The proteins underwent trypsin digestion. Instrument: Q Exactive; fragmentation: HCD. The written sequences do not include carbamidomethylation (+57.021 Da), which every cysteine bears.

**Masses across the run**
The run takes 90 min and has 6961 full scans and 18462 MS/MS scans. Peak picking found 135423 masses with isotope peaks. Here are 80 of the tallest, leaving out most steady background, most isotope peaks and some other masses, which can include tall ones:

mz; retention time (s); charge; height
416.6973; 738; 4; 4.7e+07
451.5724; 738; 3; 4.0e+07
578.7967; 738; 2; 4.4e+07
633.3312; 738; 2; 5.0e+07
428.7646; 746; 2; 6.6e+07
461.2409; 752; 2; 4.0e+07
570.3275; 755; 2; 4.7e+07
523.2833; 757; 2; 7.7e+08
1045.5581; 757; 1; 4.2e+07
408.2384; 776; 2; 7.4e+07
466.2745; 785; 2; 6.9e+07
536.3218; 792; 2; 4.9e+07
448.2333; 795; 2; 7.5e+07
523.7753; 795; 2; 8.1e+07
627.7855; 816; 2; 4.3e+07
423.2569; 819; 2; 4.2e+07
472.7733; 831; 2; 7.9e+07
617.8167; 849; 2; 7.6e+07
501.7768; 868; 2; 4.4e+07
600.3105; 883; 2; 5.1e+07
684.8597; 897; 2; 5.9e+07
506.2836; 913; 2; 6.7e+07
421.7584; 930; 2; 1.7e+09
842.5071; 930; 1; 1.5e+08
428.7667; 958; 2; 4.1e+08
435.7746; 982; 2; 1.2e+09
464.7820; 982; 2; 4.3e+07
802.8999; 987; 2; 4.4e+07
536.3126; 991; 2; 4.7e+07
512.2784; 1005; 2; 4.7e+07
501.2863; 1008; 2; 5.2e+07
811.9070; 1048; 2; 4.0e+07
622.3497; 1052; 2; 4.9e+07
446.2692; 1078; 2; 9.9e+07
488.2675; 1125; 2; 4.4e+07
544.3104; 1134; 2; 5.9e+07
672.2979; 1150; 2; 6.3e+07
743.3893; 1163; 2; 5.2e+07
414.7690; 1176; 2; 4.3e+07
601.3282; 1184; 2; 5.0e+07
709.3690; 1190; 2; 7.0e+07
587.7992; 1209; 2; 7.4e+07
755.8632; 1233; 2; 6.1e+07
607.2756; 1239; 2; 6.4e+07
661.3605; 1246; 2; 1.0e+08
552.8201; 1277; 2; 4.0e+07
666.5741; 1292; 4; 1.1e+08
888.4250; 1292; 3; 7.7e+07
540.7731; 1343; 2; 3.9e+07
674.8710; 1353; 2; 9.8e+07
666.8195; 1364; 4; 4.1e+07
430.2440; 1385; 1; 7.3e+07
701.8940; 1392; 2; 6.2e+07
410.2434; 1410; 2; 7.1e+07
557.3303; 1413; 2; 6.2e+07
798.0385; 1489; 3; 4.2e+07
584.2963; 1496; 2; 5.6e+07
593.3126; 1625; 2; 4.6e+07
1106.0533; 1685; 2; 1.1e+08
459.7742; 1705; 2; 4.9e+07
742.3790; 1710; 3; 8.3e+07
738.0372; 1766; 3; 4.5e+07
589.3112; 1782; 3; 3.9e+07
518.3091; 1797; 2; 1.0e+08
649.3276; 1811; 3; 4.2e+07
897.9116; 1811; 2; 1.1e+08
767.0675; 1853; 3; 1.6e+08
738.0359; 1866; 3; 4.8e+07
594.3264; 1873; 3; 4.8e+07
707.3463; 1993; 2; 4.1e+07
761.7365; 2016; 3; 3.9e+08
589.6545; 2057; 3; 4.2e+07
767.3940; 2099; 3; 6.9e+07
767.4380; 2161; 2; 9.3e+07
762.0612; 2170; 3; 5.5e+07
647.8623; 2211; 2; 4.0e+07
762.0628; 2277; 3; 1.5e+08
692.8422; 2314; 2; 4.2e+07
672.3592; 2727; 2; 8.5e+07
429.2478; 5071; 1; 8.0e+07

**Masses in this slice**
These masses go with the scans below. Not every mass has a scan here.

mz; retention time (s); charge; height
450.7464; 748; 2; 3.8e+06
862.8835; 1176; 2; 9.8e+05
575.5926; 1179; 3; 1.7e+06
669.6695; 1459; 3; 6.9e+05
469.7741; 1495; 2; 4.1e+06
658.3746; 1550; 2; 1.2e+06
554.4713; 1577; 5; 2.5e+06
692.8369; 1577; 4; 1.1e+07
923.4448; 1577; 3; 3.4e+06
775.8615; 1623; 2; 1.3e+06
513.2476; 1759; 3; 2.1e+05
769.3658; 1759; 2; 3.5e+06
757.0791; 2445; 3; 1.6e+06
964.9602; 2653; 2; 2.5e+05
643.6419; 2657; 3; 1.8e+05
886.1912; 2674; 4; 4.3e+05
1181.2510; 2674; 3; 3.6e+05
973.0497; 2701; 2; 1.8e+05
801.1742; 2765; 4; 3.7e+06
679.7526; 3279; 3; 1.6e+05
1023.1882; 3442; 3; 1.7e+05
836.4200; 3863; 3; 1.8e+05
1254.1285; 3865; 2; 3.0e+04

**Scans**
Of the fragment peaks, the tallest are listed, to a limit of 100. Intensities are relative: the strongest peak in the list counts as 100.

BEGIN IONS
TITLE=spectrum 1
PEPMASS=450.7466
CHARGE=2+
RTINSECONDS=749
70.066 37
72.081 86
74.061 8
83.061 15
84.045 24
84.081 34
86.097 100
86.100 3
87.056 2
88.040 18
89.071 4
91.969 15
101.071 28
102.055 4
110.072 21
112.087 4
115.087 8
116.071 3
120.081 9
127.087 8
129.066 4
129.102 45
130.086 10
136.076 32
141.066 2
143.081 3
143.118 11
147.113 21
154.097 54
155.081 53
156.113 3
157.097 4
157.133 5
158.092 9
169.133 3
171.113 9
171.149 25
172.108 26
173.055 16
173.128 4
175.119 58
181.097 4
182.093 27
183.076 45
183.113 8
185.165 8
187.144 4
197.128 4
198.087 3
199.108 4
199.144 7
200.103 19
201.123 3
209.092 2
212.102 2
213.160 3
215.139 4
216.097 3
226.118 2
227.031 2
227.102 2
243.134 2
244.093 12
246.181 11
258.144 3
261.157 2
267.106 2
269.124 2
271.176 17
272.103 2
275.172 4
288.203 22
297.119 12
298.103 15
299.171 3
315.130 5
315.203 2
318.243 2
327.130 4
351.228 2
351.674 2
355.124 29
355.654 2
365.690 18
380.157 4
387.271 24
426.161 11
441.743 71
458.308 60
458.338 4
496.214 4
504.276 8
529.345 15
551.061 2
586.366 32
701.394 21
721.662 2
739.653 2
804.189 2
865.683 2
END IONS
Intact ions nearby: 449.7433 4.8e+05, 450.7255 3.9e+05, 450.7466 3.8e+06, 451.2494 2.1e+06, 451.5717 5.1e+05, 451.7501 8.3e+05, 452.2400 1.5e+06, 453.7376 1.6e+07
Fragment annotation:
72.08 → imm V
84.05 → imm Q-NH3
86.10 → imm L/I
88.04 → imm D
101.07 → a(1)
112.09 → imm R-NH3
115.09 → internal AA-CO
129.07 → internal GA
143.08 → internal AA
143.12 → internal AV-CO
158.09 → y(1)-NH3
171.11 → internal AV
172.11 → a(2)
173.06 → internal DG
175.12 → y(1)
182.09 → b(2)-H2O
183.08 → b(2)-NH3
185.17 → internal VL-CO
200.10 → b(2)
213.16 → internal VL
244.09 → internal ADG
271.18 → y(2)-NH3
288.20 → y(2)
297.12 → b(3)-H2O
298.10 → b(3)-NH3
299.17 → internal GAAV
315.13 → b(3)
355.12 → b(4)-NH3
387.27 → y(3)
426.16 → b(5)-NH3
441.74 → prec-H2O 2+
458.31 → y(4)
496.21 → b(6)-H2O
529.35 → y(5)
586.37 → y(6)
701.39 → y(7)
Likeliest peptide: QADGAAVLR [fairly confident, 90%]

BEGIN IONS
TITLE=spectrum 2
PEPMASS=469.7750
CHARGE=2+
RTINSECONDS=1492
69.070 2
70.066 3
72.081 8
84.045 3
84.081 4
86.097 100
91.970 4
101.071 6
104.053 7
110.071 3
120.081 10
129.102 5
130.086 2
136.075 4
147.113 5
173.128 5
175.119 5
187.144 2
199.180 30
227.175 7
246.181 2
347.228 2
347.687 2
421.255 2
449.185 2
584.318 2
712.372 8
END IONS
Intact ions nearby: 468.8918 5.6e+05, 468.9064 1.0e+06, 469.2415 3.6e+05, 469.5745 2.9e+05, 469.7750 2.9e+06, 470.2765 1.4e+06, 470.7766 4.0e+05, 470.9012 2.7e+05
Fragment annotation:
72.08 → imm V
84.05 → imm Q-NH3
86.10 → imm L/I
101.07 → imm Q
120.08 → imm F
136.08 → imm Y
175.12 → y(1)
199.18 → a(2)
227.18 → b(2)
421.26 → y(3)
584.32 → y(4)
712.37 → y(5)
Likeliest peptide: LLQYFVR [tentative, 45%]

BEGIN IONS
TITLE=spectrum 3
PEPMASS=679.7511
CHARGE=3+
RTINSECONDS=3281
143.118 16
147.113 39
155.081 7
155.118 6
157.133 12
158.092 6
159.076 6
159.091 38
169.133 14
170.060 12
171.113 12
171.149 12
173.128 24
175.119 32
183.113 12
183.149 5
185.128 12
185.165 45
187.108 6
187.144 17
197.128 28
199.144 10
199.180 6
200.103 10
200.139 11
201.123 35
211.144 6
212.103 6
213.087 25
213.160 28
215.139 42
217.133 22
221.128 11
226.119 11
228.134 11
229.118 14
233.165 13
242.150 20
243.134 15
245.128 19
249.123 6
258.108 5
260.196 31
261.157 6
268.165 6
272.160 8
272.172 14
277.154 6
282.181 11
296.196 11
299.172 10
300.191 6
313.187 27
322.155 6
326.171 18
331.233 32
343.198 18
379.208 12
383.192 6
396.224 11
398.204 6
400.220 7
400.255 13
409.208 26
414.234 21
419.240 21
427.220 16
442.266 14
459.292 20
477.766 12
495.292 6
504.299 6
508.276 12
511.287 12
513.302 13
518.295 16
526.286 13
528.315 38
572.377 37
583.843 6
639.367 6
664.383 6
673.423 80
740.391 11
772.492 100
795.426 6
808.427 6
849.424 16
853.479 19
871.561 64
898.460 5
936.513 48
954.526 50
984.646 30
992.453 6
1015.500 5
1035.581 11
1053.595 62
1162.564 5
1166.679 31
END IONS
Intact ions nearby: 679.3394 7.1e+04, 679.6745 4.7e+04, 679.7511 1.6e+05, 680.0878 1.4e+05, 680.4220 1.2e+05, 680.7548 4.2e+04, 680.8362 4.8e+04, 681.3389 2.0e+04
Fragment annotation:
143.12 → internal GL-CO
147.11 → y(1)
157.13 → internal AL-CO
159.08 → internal TG
171.11 → internal GL
171.15 → internal VV-CO
173.13 → internal TV-CO
183.11 → internal TV-H2O
185.13 → internal AL
185.17 → internal VL-CO
187.14 → internal LT-CO
197.13 → internal LT-H2O
199.14 → internal VV
200.10 → internal QA
201.12 → internal TV
213.09 → internal PD
213.16 → internal VL
215.14 → internal LT
226.12 → internal QP
229.12 → internal DL
242.15 → internal LQ
260.20 → y(2)
272.16 → internal TGL
282.18 → internal VVT-H2O
299.17 → internal GLQ
300.19 → internal VVT
313.19 → b(6) 2+
326.17 → internal PDL
331.23 → y(3)
343.20 → internal TLQ
396.22 → internal GLQP
400.22 → internal TGLQ
400.26 → b(4)
414.23 → internal TLQA
427.22 → internal PDLT
442.27 → y(4)-NH3
459.29 → y(4)
477.77 → b(9) 2+
511.29 → b(5)-NH3
518.30 → b(10)-H2O 2+
526.29 → internal PDLTV
528.32 → b(5)
572.38 → y(5)
583.84 → b(11) 2+
639.37 → internal PDLTVL
673.42 → y(6)
740.39 → b(7)
772.49 → y(7)
853.48 → b(8)
871.56 → y(8)
936.51 → b(9)-H2O
954.53 → b(9)
984.65 → y(9)
1035.58 → b(10)-H2O
1053.60 → b(10)
1166.68 → b(11)
Likeliest peptide: KTGLQPDLTVLVVTLQALK [confident, 99%]

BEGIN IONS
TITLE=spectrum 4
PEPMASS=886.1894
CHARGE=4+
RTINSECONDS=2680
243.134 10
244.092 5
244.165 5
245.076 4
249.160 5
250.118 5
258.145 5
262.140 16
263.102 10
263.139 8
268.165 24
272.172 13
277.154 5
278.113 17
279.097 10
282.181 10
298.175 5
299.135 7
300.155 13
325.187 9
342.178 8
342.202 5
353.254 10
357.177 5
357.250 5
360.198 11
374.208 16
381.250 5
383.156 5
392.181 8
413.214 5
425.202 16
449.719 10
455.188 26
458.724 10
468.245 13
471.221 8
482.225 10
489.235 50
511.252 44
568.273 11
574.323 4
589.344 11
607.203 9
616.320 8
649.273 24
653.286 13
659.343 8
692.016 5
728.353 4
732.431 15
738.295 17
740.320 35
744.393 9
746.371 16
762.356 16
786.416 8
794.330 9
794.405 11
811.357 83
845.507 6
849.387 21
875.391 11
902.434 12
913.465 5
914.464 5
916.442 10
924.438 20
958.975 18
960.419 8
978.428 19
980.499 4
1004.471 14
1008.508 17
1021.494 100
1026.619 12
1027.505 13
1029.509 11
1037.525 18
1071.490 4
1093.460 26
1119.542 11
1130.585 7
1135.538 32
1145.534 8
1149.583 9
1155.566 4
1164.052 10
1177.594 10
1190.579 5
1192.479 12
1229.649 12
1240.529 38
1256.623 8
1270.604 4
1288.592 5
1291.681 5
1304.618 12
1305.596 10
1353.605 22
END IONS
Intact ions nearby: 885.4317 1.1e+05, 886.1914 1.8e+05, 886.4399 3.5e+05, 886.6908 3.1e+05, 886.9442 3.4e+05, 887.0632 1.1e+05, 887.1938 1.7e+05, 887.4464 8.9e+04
Fragment annotation:
258.15 → internal LGS
262.14 → y(2)
268.17 → b(3)
282.18 → internal PIA
325.19 → internal NPI
353.25 → a(4)
374.21 → internal PLY
381.25 → b(4)
392.18 → internal LYD
425.20 → y(3)
489.24 → internal PLYD
511.25 → y(9) 2+
568.27 → y(10) 2+
653.29 → y(5)
659.34 → b(6)
740.32 → y(6)
794.33 → y(7)-NH3
811.36 → y(7)
924.44 → y(8)
1004.47 → y(9)-NH3
1021.49 → y(9)
1135.54 → y(10)
1304.62 → y(23)-H2O 2+
Likeliest peptide: GLPLYDLGSSTLGINRPFNNNYNPIASNNYDK [fairly confident, 90%]

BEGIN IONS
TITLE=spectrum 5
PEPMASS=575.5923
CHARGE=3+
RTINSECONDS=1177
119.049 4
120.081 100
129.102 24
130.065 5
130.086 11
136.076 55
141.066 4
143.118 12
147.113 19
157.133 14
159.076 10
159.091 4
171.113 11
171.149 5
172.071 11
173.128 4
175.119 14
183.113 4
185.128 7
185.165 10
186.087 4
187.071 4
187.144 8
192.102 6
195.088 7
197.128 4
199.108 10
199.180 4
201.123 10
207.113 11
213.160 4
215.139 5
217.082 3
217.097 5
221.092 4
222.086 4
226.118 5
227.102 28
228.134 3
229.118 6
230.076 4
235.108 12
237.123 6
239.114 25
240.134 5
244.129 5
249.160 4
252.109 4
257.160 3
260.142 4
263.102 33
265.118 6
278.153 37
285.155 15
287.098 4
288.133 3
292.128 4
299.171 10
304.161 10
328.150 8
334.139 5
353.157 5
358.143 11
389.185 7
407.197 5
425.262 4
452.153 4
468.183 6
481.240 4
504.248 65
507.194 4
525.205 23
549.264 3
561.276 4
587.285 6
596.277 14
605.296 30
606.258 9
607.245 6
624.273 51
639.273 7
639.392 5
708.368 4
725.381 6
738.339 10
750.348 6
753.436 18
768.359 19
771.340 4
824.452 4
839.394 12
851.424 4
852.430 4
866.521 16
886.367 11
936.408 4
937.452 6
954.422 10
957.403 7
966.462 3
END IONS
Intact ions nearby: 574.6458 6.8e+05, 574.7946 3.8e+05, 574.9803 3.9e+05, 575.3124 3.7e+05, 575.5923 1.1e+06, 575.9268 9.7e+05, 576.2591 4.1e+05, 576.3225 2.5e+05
Fragment annotation:
120.08 → imm F
129.10 → y(1)-H2O
130.09 → y(1)-NH3
136.08 → imm Y
147.11 → y(1)
159.08 → internal DA-CO
171.11 → internal TP-CO
187.07 → internal DA
199.11 → internal TP
207.11 → internal AY-CO
227.10 → internal PE
230.08 → internal ND
235.11 → internal AY
237.12 → internal YT-CO
239.11 → b(2)
252.11 → internal HN
260.14 → y(2)-H2O
263.10 → b(5) 2+
265.12 → internal YT
278.15 → y(2)
287.10 → internal NDG
328.15 → internal TPE
334.14 → internal FDA
353.16 → b(3)
358.14 → internal PEM
389.19 → y(3)-H2O
407.20 → y(3)
468.18 → b(4)
504.25 → y(4)
507.19 → b(5)-H2O
525.21 → b(5)
587.29 → y(5)-H2O
596.28 → a(6)
605.30 → y(5)
606.26 → b(6)-H2O
607.25 → b(6)-NH3
624.27 → b(6)
750.35 → y(6)-H2O
768.36 → y(6)
771.34 → b(7)
839.39 → y(7)
886.37 → b(8)
936.41 → y(8)-H2O
954.42 → y(8)
957.40 → b(9)
Likeliest peptide: THNDGVFDAYTPEMK [confident, 99%]

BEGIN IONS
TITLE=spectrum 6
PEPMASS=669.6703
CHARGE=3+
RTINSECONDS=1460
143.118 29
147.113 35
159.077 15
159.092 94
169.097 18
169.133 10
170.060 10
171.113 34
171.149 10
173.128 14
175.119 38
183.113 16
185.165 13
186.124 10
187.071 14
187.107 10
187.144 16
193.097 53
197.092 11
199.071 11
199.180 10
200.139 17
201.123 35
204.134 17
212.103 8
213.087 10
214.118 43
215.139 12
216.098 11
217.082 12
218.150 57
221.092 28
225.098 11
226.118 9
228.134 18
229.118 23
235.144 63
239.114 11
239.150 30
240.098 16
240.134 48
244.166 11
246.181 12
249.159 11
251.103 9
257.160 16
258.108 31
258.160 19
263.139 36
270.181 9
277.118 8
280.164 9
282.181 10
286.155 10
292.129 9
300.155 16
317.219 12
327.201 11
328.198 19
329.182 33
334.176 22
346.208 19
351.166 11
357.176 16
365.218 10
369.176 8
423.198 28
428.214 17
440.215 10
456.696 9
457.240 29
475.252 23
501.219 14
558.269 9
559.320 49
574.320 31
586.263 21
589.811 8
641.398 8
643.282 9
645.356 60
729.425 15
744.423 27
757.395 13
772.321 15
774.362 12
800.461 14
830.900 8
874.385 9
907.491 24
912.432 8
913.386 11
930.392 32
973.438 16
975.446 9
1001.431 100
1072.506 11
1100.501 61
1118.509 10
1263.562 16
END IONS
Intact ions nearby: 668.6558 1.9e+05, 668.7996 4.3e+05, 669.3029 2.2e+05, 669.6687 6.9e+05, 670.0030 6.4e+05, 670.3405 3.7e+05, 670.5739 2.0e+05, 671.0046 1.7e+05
Fragment annotation:
200.14 → y(2)-H2O
201.12 → y(2)-NH3
212.10 → b(4) 2+
218.15 → y(2)
228.13 → internal GAV
270.18 → internal VAV
300.16 → internal AVE
328.20 → y(3)-H2O
329.18 → y(3)-NH3
334.18 → internal AVY
346.21 → y(3)
357.18 → internal VEQ
423.20 → b(4)
428.21 → internal AVEQ
456.70 → b(9)-H2O 2+
457.24 → y(4)-H2O
475.25 → y(4)
501.22 → b(10) 2+
558.27 → a(5)
574.32 → y(5)
586.26 → b(5)
643.28 → b(6)
645.36 → y(6)
744.42 → y(7)
772.32 → b(7)
907.49 → y(8)
930.39 → b(9)
973.44 → a(10)
1001.43 → b(10)
1072.51 → a(11)
1100.50 → b(11)
1263.56 → b(12)
Likeliest peptide: DGLHYGETGAVYVAVEQKA [confident, 99%]

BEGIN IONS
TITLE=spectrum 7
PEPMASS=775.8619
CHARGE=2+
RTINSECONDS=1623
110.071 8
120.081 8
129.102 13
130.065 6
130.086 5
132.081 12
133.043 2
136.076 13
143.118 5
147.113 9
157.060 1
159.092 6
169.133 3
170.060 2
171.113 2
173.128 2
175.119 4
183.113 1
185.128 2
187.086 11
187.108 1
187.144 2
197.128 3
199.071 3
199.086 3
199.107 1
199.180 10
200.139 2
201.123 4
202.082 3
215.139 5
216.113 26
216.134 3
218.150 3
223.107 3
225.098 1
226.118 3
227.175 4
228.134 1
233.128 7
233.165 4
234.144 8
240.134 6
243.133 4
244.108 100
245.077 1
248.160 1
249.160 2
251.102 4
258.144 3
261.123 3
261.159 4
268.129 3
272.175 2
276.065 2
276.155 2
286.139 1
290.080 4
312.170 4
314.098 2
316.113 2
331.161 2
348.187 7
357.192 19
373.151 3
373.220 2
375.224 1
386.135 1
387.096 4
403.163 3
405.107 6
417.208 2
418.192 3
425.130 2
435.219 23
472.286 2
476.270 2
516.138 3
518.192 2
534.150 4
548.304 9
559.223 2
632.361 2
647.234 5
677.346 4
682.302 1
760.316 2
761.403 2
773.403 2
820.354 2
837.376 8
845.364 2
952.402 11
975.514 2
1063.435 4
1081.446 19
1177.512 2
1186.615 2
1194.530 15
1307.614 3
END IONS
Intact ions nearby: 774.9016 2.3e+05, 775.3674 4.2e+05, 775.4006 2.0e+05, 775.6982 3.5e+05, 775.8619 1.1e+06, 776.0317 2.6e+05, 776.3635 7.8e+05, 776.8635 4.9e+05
Fragment annotation:
129.10 → y(1)-H2O
130.09 → y(1)-NH3
133.04 → imm C(cam)
147.11 → y(1)
159.09 → imm W
173.13 → internal IS-CO
183.11 → internal IS-H2O
199.18 → internal II-CO
201.12 → internal IS
202.08 → internal SN
215.14 → internal IE-CO
216.11 → a(2)
216.13 → y(2)-H2O
227.18 → internal II
234.14 → y(2)
243.13 → internal IE
244.11 → b(2)
245.08 → internal ED
276.07 → internal DC
290.08 → internal CE
331.16 → y(3)-NH3
348.19 → y(3)
357.19 → b(3)
387.10 → internal EDC-H2O
403.16 → internal CEI
405.11 → internal EDC
417.21 → y(4)-H2O
418.19 → y(4)-NH3
435.22 → y(4)
518.19 → internal IEDC
534.15 → internal EDCE
548.30 → y(5)
677.35 → y(6)
820.35 → y(7)-NH3
837.38 → y(7)
952.40 → y(8)
1063.44 → y(9)-H2O
1081.45 → y(9)
1177.51 → y(10)-NH3
1194.53 → y(10)
1307.61 → y(11)
Likeliest peptide: GWIIEDCEISNSK [confident, 99%]

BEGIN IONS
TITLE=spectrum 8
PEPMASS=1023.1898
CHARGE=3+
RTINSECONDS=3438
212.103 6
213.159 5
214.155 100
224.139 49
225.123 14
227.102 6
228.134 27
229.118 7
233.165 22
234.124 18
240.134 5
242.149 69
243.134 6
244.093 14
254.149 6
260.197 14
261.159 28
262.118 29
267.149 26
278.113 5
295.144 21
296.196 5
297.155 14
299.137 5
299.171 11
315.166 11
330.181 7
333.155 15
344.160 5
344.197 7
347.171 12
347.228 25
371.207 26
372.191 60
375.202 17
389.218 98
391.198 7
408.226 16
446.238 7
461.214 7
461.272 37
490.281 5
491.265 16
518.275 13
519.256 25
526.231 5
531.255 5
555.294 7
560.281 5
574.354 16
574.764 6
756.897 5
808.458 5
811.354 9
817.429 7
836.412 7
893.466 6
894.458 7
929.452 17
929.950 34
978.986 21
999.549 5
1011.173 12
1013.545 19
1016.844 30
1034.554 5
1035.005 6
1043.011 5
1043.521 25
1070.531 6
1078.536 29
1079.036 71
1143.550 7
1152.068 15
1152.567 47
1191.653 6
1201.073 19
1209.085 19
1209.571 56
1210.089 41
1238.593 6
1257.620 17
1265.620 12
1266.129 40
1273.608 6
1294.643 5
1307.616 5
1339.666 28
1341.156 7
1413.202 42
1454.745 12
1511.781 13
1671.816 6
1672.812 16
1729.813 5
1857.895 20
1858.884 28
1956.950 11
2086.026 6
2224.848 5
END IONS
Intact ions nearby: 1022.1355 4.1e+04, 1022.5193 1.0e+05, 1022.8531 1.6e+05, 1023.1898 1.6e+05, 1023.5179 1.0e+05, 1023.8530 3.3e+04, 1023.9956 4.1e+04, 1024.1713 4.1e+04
Fragment annotation:
214.16 → a(2)
224.14 → b(2)-H2O
225.12 → b(2)-NH3
227.10 → internal PE
228.13 → internal LN
233.17 → internal LF-CO
234.12 → internal NF-CO
242.15 → b(2)
260.20 → y(2)
261.16 → internal LF
262.12 → internal NF
267.15 → internal FF-CO
295.14 → internal FF
297.16 → internal INS-H2O
299.17 → internal AQV
315.17 → internal INS
333.16 → internal NFA
347.17 → internal FAQ
347.23 → y(3)
371.21 → b(3)-H2O
372.19 → b(3)-NH3
375.20 → internal FLN
389.22 → b(3)
408.23 → internal LFF
446.24 → internal LNFA
461.21 → internal NFAQ
461.27 → y(4)
518.28 → b(4)-H2O
519.26 → b(4)-NH3
574.35 → y(5)
808.46 → y(7)
836.41 → y(14) 2+
929.45 → y(15) 2+
929.95 → y(15) 2+ 13C
978.99 → y(16) 2+
1016.84 → prec-NH3 3+
1034.55 → y(9)
1043.01 → y(17) 2+
1043.52 → y(17) 2+ 13C
1078.54 → y(18) 2+
1079.04 → y(18) 2+ 13C
1143.55 → y(19)-NH3 2+
1152.07 → y(19) 2+
1152.57 → y(19) 2+ 13C
1209.09 → y(20) 2+
1265.62 → y(21) 2+
1266.13 → y(21) 2+ 13C
1511.78 → y(13)
1671.82 → y(14)
1672.81 → y(14) 13C
1857.90 → y(15)
1858.88 → y(15) 13C
1956.95 → y(16)
Likeliest peptide: QLFFLNFAQVWCGTYRPEYAINSIK via the M+2 peak [leaning, 65%]; or QLFFLN[Deamidated]FAQVWCGTYRPEYAINSIK via the M+1 peak [doubtful, 30%]
The extra dalton could be deamidation or an isotope peak.

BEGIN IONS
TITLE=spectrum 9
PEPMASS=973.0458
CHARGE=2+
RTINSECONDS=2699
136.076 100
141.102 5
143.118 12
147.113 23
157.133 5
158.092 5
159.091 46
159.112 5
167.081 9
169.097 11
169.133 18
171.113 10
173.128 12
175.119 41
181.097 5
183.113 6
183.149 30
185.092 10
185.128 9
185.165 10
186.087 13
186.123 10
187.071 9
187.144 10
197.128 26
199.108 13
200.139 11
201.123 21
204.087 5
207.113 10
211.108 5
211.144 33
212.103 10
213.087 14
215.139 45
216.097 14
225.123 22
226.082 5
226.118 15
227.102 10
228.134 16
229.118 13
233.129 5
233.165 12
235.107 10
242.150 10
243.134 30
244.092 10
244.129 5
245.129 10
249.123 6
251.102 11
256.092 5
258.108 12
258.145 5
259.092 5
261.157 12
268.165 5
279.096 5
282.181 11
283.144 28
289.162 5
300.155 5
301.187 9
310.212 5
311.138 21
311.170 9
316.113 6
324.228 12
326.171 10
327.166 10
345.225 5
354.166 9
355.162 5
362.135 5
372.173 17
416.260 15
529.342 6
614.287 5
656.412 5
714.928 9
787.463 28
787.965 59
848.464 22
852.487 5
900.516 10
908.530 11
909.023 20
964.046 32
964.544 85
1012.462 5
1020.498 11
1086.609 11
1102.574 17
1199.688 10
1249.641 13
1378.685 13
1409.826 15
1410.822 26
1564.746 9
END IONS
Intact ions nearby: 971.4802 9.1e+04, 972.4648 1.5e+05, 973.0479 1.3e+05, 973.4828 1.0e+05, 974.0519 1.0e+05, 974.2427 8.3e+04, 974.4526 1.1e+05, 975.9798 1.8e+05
Fragment annotation: no ion series assigned
Likeliest peptide: no confident match

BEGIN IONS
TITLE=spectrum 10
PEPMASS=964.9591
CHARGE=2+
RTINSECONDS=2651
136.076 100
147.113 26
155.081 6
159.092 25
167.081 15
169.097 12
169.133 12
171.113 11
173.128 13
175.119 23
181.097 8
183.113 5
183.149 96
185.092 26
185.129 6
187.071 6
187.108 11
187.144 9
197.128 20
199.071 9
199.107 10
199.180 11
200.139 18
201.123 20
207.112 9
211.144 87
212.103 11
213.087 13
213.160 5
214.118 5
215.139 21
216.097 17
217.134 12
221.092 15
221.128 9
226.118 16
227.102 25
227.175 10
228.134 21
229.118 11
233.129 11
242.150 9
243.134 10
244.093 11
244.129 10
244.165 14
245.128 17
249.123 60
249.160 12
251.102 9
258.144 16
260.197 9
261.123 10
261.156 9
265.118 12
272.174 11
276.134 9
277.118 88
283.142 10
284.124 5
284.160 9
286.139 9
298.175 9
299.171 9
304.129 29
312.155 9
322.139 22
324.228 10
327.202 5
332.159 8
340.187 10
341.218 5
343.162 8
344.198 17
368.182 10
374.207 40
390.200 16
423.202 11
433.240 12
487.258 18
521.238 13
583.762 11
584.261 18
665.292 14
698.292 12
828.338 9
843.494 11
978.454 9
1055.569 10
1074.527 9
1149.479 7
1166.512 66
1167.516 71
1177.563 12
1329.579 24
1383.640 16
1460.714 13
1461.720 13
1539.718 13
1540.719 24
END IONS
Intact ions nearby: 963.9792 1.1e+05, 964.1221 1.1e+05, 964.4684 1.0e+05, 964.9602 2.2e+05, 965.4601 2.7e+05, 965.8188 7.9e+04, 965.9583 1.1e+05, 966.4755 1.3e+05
Fragment annotation:
136.08 → imm Y
147.11 → y(1)
244.13 → y(2)-NH3
249.12 → a(2)
261.16 → y(2)
277.12 → b(2)
324.23 → internal LPI
340.19 → internal ELP
374.21 → internal PIY
390.20 → b(3)
487.26 → b(4)
583.76 → y(9) 2+
665.29 → y(10) 2+
698.29 → y(5)
1149.48 → y(9)-NH3
1166.51 → y(9)
1167.52 → y(9) 13C
1329.58 → y(10)
1539.72 → y(12)
1540.72 → y(12) 13C
Likeliest peptide: FELPIYPELENCYNK [confident, 99%]

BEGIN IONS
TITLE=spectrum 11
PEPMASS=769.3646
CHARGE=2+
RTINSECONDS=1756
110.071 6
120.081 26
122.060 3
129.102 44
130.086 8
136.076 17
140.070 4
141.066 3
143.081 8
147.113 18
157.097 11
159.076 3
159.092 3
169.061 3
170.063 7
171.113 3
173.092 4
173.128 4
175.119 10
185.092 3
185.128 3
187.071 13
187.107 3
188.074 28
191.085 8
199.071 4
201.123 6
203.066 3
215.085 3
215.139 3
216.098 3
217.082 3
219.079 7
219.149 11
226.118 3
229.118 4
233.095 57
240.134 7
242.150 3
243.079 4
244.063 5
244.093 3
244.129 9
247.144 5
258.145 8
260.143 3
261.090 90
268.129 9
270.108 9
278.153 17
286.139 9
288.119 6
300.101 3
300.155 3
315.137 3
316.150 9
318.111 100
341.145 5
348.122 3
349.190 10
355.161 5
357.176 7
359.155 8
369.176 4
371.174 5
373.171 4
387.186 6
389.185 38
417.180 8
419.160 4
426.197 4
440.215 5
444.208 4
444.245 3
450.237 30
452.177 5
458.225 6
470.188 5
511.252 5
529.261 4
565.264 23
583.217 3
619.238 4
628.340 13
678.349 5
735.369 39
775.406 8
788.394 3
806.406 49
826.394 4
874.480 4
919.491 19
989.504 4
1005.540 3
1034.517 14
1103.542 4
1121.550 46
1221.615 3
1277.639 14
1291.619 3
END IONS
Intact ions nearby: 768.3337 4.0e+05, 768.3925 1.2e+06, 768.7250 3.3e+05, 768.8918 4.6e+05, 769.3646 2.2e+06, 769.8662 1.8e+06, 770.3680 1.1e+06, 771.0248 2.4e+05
Fragment annotation:
129.10 → y(1)-H2O
130.09 → y(1)-NH3
147.11 → y(1)
157.10 → internal GV
159.08 → internal EG-CO
169.06 → internal EG-H2O
171.11 → internal GI
173.09 → internal TA
185.13 → internal IA
187.07 → internal EG
187.11 → internal VS
199.07 → internal DT-H2O
201.12 → internal DI-CO
203.07 → internal SD
217.08 → internal DT
226.12 → internal GVS-H2O
229.12 → internal DI
233.10 → a(2)
242.15 → internal IAG
243.08 → b(2)-H2O
244.13 → internal GVS
260.14 → y(2)-H2O
261.09 → b(2)
268.13 → internal EGV-H2O
270.11 → internal DTA-H2O
278.15 → y(2)
286.14 → internal EGV
288.12 → internal DTA
300.10 → b(3)-H2O
300.16 → internal DIA
316.15 → internal SDI
318.11 → b(3)
349.19 → y(3)
357.18 → internal DIAG
359.16 → internal GVSD
373.17 → internal EGVS
387.19 → internal SDIA
389.19 → a(4)
417.18 → b(4)
419.16 → internal DTAM
450.24 → y(4)
565.26 → y(5)
619.24 → b(6)
678.35 → y(6)
735.37 → y(7)
788.39 → y(8)-H2O
806.41 → y(8)
919.49 → y(9)
1034.52 → y(10)
1103.54 → y(11)-H2O
1121.55 → y(11)
1277.64 → y(13)
Likeliest peptide: MEGVSDIAGIDTAMK [confident, 99%]

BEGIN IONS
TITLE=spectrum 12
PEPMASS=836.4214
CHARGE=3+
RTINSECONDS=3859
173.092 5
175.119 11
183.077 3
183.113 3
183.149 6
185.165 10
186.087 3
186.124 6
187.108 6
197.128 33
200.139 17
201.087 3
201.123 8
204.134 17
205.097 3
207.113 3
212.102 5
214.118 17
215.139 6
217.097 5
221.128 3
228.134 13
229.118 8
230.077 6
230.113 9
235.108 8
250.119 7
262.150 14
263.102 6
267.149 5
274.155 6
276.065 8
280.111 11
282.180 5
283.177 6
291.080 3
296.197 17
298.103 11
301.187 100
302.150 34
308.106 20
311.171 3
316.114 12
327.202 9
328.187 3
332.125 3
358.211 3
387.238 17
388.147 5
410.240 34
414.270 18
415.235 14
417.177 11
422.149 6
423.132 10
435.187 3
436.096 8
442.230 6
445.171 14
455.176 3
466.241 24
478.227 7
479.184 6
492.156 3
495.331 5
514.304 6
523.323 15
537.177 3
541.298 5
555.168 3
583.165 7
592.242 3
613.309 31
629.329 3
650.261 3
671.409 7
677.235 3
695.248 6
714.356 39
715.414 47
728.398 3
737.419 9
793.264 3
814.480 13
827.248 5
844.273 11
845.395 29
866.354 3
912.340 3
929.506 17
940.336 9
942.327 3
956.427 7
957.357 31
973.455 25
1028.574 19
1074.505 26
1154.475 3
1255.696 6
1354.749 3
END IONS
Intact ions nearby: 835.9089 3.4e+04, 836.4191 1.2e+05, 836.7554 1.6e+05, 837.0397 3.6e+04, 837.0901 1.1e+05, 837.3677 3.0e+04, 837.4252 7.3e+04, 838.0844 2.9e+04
Fragment annotation:
186.12 → y(2)-H2O
187.11 → y(2)-NH3
204.13 → y(2)
280.11 → a(2)
283.18 → y(3)-H2O
301.19 → y(3)
302.15 → internal PGF
308.11 → b(2)
327.20 → internal VLN
358.21 → y(7) 2+
414.27 → y(4)
415.24 → internal PGFL
422.15 → internal CFN
423.13 → b(3)
436.10 → internal CDC
523.32 → internal PVLNV
537.18 → internal DCFN
555.17 → a(4)
583.17 → b(4)
715.41 → y(7)
814.48 → y(8)
827.25 → b(6)-NH3
844.27 → b(6)
929.51 → y(9)
940.34 → b(7)-NH3
957.36 → b(7)
1028.57 → y(10)
Likeliest peptide: FCDCFNIPVLNVVDVPGFLPGK [confident, 99%]

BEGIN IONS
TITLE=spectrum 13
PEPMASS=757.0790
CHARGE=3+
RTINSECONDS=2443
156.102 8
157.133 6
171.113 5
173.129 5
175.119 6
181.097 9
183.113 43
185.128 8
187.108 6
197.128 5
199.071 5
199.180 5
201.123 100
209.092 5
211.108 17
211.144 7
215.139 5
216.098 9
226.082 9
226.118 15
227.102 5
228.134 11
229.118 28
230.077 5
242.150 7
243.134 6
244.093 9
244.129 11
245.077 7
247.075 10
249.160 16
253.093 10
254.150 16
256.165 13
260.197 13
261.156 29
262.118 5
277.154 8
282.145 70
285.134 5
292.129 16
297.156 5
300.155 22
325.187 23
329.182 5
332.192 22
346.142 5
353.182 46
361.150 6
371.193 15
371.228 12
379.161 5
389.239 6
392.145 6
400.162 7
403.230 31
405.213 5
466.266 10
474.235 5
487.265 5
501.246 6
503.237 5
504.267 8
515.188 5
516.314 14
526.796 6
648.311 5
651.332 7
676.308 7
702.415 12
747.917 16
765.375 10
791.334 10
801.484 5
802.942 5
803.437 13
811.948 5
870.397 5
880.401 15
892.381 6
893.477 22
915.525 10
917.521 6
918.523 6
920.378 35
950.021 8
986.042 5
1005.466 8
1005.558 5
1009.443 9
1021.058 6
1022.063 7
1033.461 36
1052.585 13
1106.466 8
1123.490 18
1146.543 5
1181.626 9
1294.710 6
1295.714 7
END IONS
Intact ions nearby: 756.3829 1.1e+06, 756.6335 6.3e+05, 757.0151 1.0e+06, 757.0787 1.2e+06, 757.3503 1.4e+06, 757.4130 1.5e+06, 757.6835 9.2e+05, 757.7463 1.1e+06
Fragment annotation:
157.13 → internal AL-CO
171.11 → internal VA
185.13 → internal AL
187.11 → internal VS
201.12 → a(2)
211.11 → b(2)-H2O
215.14 → internal LE-CO
216.10 → internal QS
229.12 → b(2)
242.15 → internal VAA
243.13 → internal LE
244.13 → y(2)-NH3
249.16 → internal LY-CO
256.17 → internal AAL
261.16 → y(2)
277.15 → internal LY
282.15 → b(3)-H2O
292.13 → internal YQ
300.16 → b(3)
329.18 → internal QSL
332.19 → y(3)
353.18 → b(4)-H2O
361.15 → internal YQS-H2O
371.19 → b(4)
371.23 → internal SVIA
379.16 → internal YQS
403.23 → y(4)
405.21 → internal LYQ
466.27 → b(5)-H2O
516.31 → y(5)
526.80 → y(10) 2+
702.42 → y(7)
747.92 → y(14) 2+
801.48 → y(8)
802.94 → y(15)-H2O 2+
803.44 → y(15)-NH3 2+
811.95 → y(15) 2+
893.48 → y(16) 2+
915.53 → y(9)
950.02 → y(17) 2+
1021.06 → y(19) 2+
1052.59 → y(10)
1181.63 → y(11)
1294.71 → y(12)
1295.71 → y(12) 13C
Likeliest peptide: EVAALYQSLLEHNVSVIAANK [confident, 99%]

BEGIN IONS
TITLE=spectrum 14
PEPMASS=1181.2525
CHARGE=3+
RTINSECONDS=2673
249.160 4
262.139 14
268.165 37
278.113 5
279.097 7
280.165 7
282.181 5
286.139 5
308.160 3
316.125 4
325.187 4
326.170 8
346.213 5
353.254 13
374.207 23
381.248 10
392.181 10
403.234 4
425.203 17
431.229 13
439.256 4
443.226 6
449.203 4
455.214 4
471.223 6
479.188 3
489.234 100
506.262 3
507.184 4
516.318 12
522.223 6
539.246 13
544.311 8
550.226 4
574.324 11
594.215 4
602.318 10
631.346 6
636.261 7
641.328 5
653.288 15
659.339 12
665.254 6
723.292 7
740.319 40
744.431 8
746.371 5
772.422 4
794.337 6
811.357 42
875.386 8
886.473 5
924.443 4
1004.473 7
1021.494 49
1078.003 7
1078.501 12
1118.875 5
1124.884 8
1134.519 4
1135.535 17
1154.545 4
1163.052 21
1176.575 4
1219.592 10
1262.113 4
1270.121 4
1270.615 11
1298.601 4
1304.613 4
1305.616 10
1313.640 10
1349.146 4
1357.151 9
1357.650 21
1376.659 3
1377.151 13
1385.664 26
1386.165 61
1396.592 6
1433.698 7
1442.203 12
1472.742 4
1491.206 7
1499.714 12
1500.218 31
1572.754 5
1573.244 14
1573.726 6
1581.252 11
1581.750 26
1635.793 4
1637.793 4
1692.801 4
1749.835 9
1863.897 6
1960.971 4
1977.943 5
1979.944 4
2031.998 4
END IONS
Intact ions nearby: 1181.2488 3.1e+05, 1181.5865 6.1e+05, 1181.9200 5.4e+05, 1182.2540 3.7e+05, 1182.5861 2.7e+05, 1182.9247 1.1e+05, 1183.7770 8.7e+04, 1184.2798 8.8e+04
Same neutral mass as scan 4, at another charge and at about the same time. Recurring here: scan 4's y(2), y(3), y(5), y(6), y(7), y(8), y(9) and y(10).
Fragment annotation:
262.14 → y(2)
268.17 → b(3)
278.11 → internal NY
279.10 → internal YD
282.18 → internal PIA
286.14 → internal DLG
316.13 → internal SNN
325.19 → internal NPI
353.25 → a(4)
374.21 → internal PLY
381.25 → b(4)
392.18 → internal LYD
425.20 → y(3)
449.20 → internal YDLG
479.19 → internal SNNY
489.23 → internal PLYD
507.18 → internal NNYD
516.32 → a(5)
522.22 → y(4)-NH3
539.25 → y(4)
544.31 → b(5)
602.32 → internal PLYDL
631.35 → a(6)
636.26 → y(5)-NH3
641.33 → b(6)-H2O
653.29 → y(5)
659.34 → b(6)
723.29 → y(6)-NH3
740.32 → y(6)
744.43 → a(7)
772.42 → b(7)
794.34 → y(7)-NH3
811.36 → y(7)
924.44 → y(8)
1004.47 → y(9)-NH3
1021.49 → y(9)
1078.00 → y(18) 2+
1078.50 → y(18) 2+ 13C
1135.54 → y(10)
1154.55 → y(20)-NH3 2+
1163.05 → y(20) 2+
1219.59 → y(21) 2+
1270.12 → y(22) 2+
1270.62 → y(22) 2+ 13C
1298.60 → y(11)
1313.64 → y(23) 2+
1357.15 → y(24) 2+
1357.65 → y(24) 2+ 13C
1376.66 → y(25)-H2O 2+
1377.15 → y(25)-NH3 2+
1385.66 → y(25) 2+
1386.17 → y(25) 2+ 13C
1433.70 → y(26)-NH3 2+
1442.20 → y(26) 2+
1491.21 → y(27)-NH3 2+
1499.71 → y(27) 2+
1500.22 → y(27) 2+ 13C
1581.25 → y(28) 2+
1581.75 → y(28) 2+ 13C
1637.79 → y(29) 2+
Likeliest peptide: GLPLYDLGSSTLGINRPFNNNYNPIASNNYDK [confident, 99%]

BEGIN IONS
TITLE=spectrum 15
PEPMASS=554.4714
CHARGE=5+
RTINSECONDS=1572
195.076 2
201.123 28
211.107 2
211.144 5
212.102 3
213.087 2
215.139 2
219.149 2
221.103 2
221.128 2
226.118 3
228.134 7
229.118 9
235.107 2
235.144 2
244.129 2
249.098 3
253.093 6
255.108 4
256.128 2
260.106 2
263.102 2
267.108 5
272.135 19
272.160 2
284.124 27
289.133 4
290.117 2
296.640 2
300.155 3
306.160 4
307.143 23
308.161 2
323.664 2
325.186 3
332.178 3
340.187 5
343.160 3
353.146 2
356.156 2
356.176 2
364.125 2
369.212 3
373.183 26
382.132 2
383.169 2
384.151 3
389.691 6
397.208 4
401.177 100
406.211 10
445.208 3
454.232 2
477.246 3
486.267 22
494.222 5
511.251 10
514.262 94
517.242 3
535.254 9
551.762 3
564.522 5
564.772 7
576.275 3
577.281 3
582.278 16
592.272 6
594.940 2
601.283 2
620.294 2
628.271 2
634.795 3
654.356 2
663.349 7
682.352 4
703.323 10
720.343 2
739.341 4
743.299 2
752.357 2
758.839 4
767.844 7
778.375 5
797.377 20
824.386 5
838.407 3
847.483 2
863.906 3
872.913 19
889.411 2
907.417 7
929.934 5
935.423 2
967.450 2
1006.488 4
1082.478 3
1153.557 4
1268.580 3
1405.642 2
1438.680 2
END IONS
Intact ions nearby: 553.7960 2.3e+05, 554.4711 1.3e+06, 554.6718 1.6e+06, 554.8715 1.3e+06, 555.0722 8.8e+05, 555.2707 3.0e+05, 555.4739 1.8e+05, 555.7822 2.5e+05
Fragment annotation:
201.12 → internal DL-CO
211.14 → internal LP
212.10 → internal NP
228.13 → internal LN
229.12 → internal DL
235.11 → internal DF-CO
244.13 → internal DK
249.10 → internal EH-H2O
253.09 → internal HD
255.11 → b(2)-NH3
260.11 → internal VC
263.10 → internal DF
267.11 → internal EH
272.14 → b(2)
284.12 → internal PAD
289.13 → y(2)-H2O
290.12 → y(2)-NH3
300.16 → internal ADL
306.16 → b(5) 2+
307.14 → y(2)
323.66 → y(5)-NH3 2+
325.19 → internal LNP
332.18 → y(5) 2+
340.19 → internal ELP
343.16 → internal DLN
364.13 → internal EHD-H2O
373.18 → a(3)
382.13 → internal EHD
383.17 → b(3)-H2O
384.15 → b(3)-NH3
389.69 → y(6) 2+
397.21 → internal LPAD
401.18 → b(3)
406.21 → y(3)
445.21 → y(7)-H2O 2+
454.23 → internal NPLE
477.25 → internal PLEH
486.27 → a(4)
511.25 → internal PADLN
514.26 → b(4)
517.24 → y(4)-H2O
535.25 → y(4)
577.28 → y(9) 2+
582.28 → y(14) 3+
592.27 → internal PLEHD
620.29 → y(15) 3+
634.80 → y(10) 2+
654.36 → a(6)
663.35 → y(5)
682.35 → b(6)
703.32 → y(11) 2+
739.34 → internal PLEHDF
752.36 → y(19) 3+
758.84 → y(12)-H2O 2+
767.84 → y(12) 2+
778.38 → y(6)
797.38 → b(7)
824.39 → y(13) 2+
863.91 → y(14)-H2O 2+
872.91 → y(14) 2+
889.41 → y(7)-H2O
907.42 → y(7)
929.93 → y(15) 2+
1006.49 → y(8)
1153.56 → y(9)
1268.58 → y(10)
1405.64 → y(11)
Likeliest peptide: RDELPADLNPLEHDFVEDKEVCK [confident, 99%]

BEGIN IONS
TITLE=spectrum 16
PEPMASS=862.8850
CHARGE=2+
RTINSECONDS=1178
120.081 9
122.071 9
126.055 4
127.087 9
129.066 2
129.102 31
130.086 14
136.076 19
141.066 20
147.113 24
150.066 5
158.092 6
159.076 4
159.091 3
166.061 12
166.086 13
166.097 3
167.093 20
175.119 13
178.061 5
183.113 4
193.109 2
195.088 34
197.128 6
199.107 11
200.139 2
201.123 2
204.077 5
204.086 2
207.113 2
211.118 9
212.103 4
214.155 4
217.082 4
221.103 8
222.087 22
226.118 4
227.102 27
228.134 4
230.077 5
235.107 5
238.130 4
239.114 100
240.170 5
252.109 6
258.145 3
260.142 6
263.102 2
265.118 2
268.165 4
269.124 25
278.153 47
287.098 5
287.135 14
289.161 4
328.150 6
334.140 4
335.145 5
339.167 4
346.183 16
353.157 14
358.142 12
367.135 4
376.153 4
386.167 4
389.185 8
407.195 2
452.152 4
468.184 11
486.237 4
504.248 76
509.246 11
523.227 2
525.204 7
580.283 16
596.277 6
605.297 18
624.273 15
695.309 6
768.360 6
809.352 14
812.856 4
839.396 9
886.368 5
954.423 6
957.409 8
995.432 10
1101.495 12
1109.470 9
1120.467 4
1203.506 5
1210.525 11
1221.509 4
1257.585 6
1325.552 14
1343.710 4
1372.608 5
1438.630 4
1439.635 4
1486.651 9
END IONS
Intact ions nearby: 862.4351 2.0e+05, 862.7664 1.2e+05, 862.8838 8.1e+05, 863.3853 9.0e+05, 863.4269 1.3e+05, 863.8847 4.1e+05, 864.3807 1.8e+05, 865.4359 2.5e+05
The same neutral mass as scan 5, in a different charge state and at about the same time. Recurring here: scan 5's y(1), y(2), y(3), y(4), y(5), y(6), y(7) and y(8).
Fragment annotation:
120.08 → imm F
129.10 → y(1)-H2O
130.09 → y(1)-NH3
136.08 → imm Y
147.11 → y(1)
199.11 → internal TP
207.11 → internal AY-CO
211.12 → a(2)
221.10 → b(2)-H2O
227.10 → internal PE
230.08 → internal ND
235.11 → internal AY
239.11 → b(2)
252.11 → internal HN
260.14 → y(2)-H2O
263.10 → internal FD
265.12 → internal YT
278.15 → y(2)
287.10 → internal NDG
328.15 → internal TPE
334.14 → internal FDA
335.15 → b(3)-H2O
353.16 → b(3)
358.14 → internal PEM
367.14 → internal HND
386.17 → internal NDGV
389.19 → y(3)-H2O
407.20 → y(3)
468.18 → b(4)
486.24 → y(4)-H2O
504.25 → y(4)
525.20 → b(5)
596.28 → a(6)
605.30 → y(5)
624.27 → b(6)
768.36 → y(6)
839.40 → y(7)
886.37 → b(8)
954.42 → y(8)
957.41 → b(9)
1101.50 → y(9)
1120.47 → b(10)
1203.51 → b(11)-H2O
1221.51 → b(11)
1257.59 → y(11)
1372.61 → y(12)
1486.65 → y(13)
Likeliest peptide: THNDGVFDAYTPEMK [confident, 99%]

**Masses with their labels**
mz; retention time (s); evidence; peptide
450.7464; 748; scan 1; QADGAAVLR
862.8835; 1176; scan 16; THNDGVFDAYTPEMK
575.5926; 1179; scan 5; THNDGVFDAYTPEMK
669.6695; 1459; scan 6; DGLHYGETGAVYVAVEQKA
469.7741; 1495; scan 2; LLQYFVR (only a guess)
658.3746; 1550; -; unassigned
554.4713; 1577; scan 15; RDELPADLNPLEHDFVEDKEVCK
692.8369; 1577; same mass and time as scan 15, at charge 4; RDELPADLNPLEHDFVEDKEVCK
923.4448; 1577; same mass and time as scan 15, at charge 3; RDELPADLNPLEHDFVEDKEVCK
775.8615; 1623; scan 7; GWIIEDCEISNSK
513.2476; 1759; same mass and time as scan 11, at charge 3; MEGVSDIAGIDTAMK
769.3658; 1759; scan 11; MEGVSDIAGIDTAMK
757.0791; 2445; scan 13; EVAALYQSLLEHNVSVIAANK
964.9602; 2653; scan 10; FELPIYPELENCYNK
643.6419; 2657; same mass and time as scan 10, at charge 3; FELPIYPELENCYNK
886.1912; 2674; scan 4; GLPLYDLGSSTLGINRPFNNNYNPIASNNYDK
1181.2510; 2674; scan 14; GLPLYDLGSSTLGINRPFNNNYNPIASNNYDK
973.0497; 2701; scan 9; unassigned
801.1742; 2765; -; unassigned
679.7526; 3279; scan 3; KTGLQPDLTVLVVTLQALK
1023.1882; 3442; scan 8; QLFFLNFAQVWCGTYRPEYAINSIK via the M+2 peak (uncertain)
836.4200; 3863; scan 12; FCDCFNIPVLNVVDVPGFLPGK
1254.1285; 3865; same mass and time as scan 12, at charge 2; FCDCFNIPVLNVVDVPGFLPGK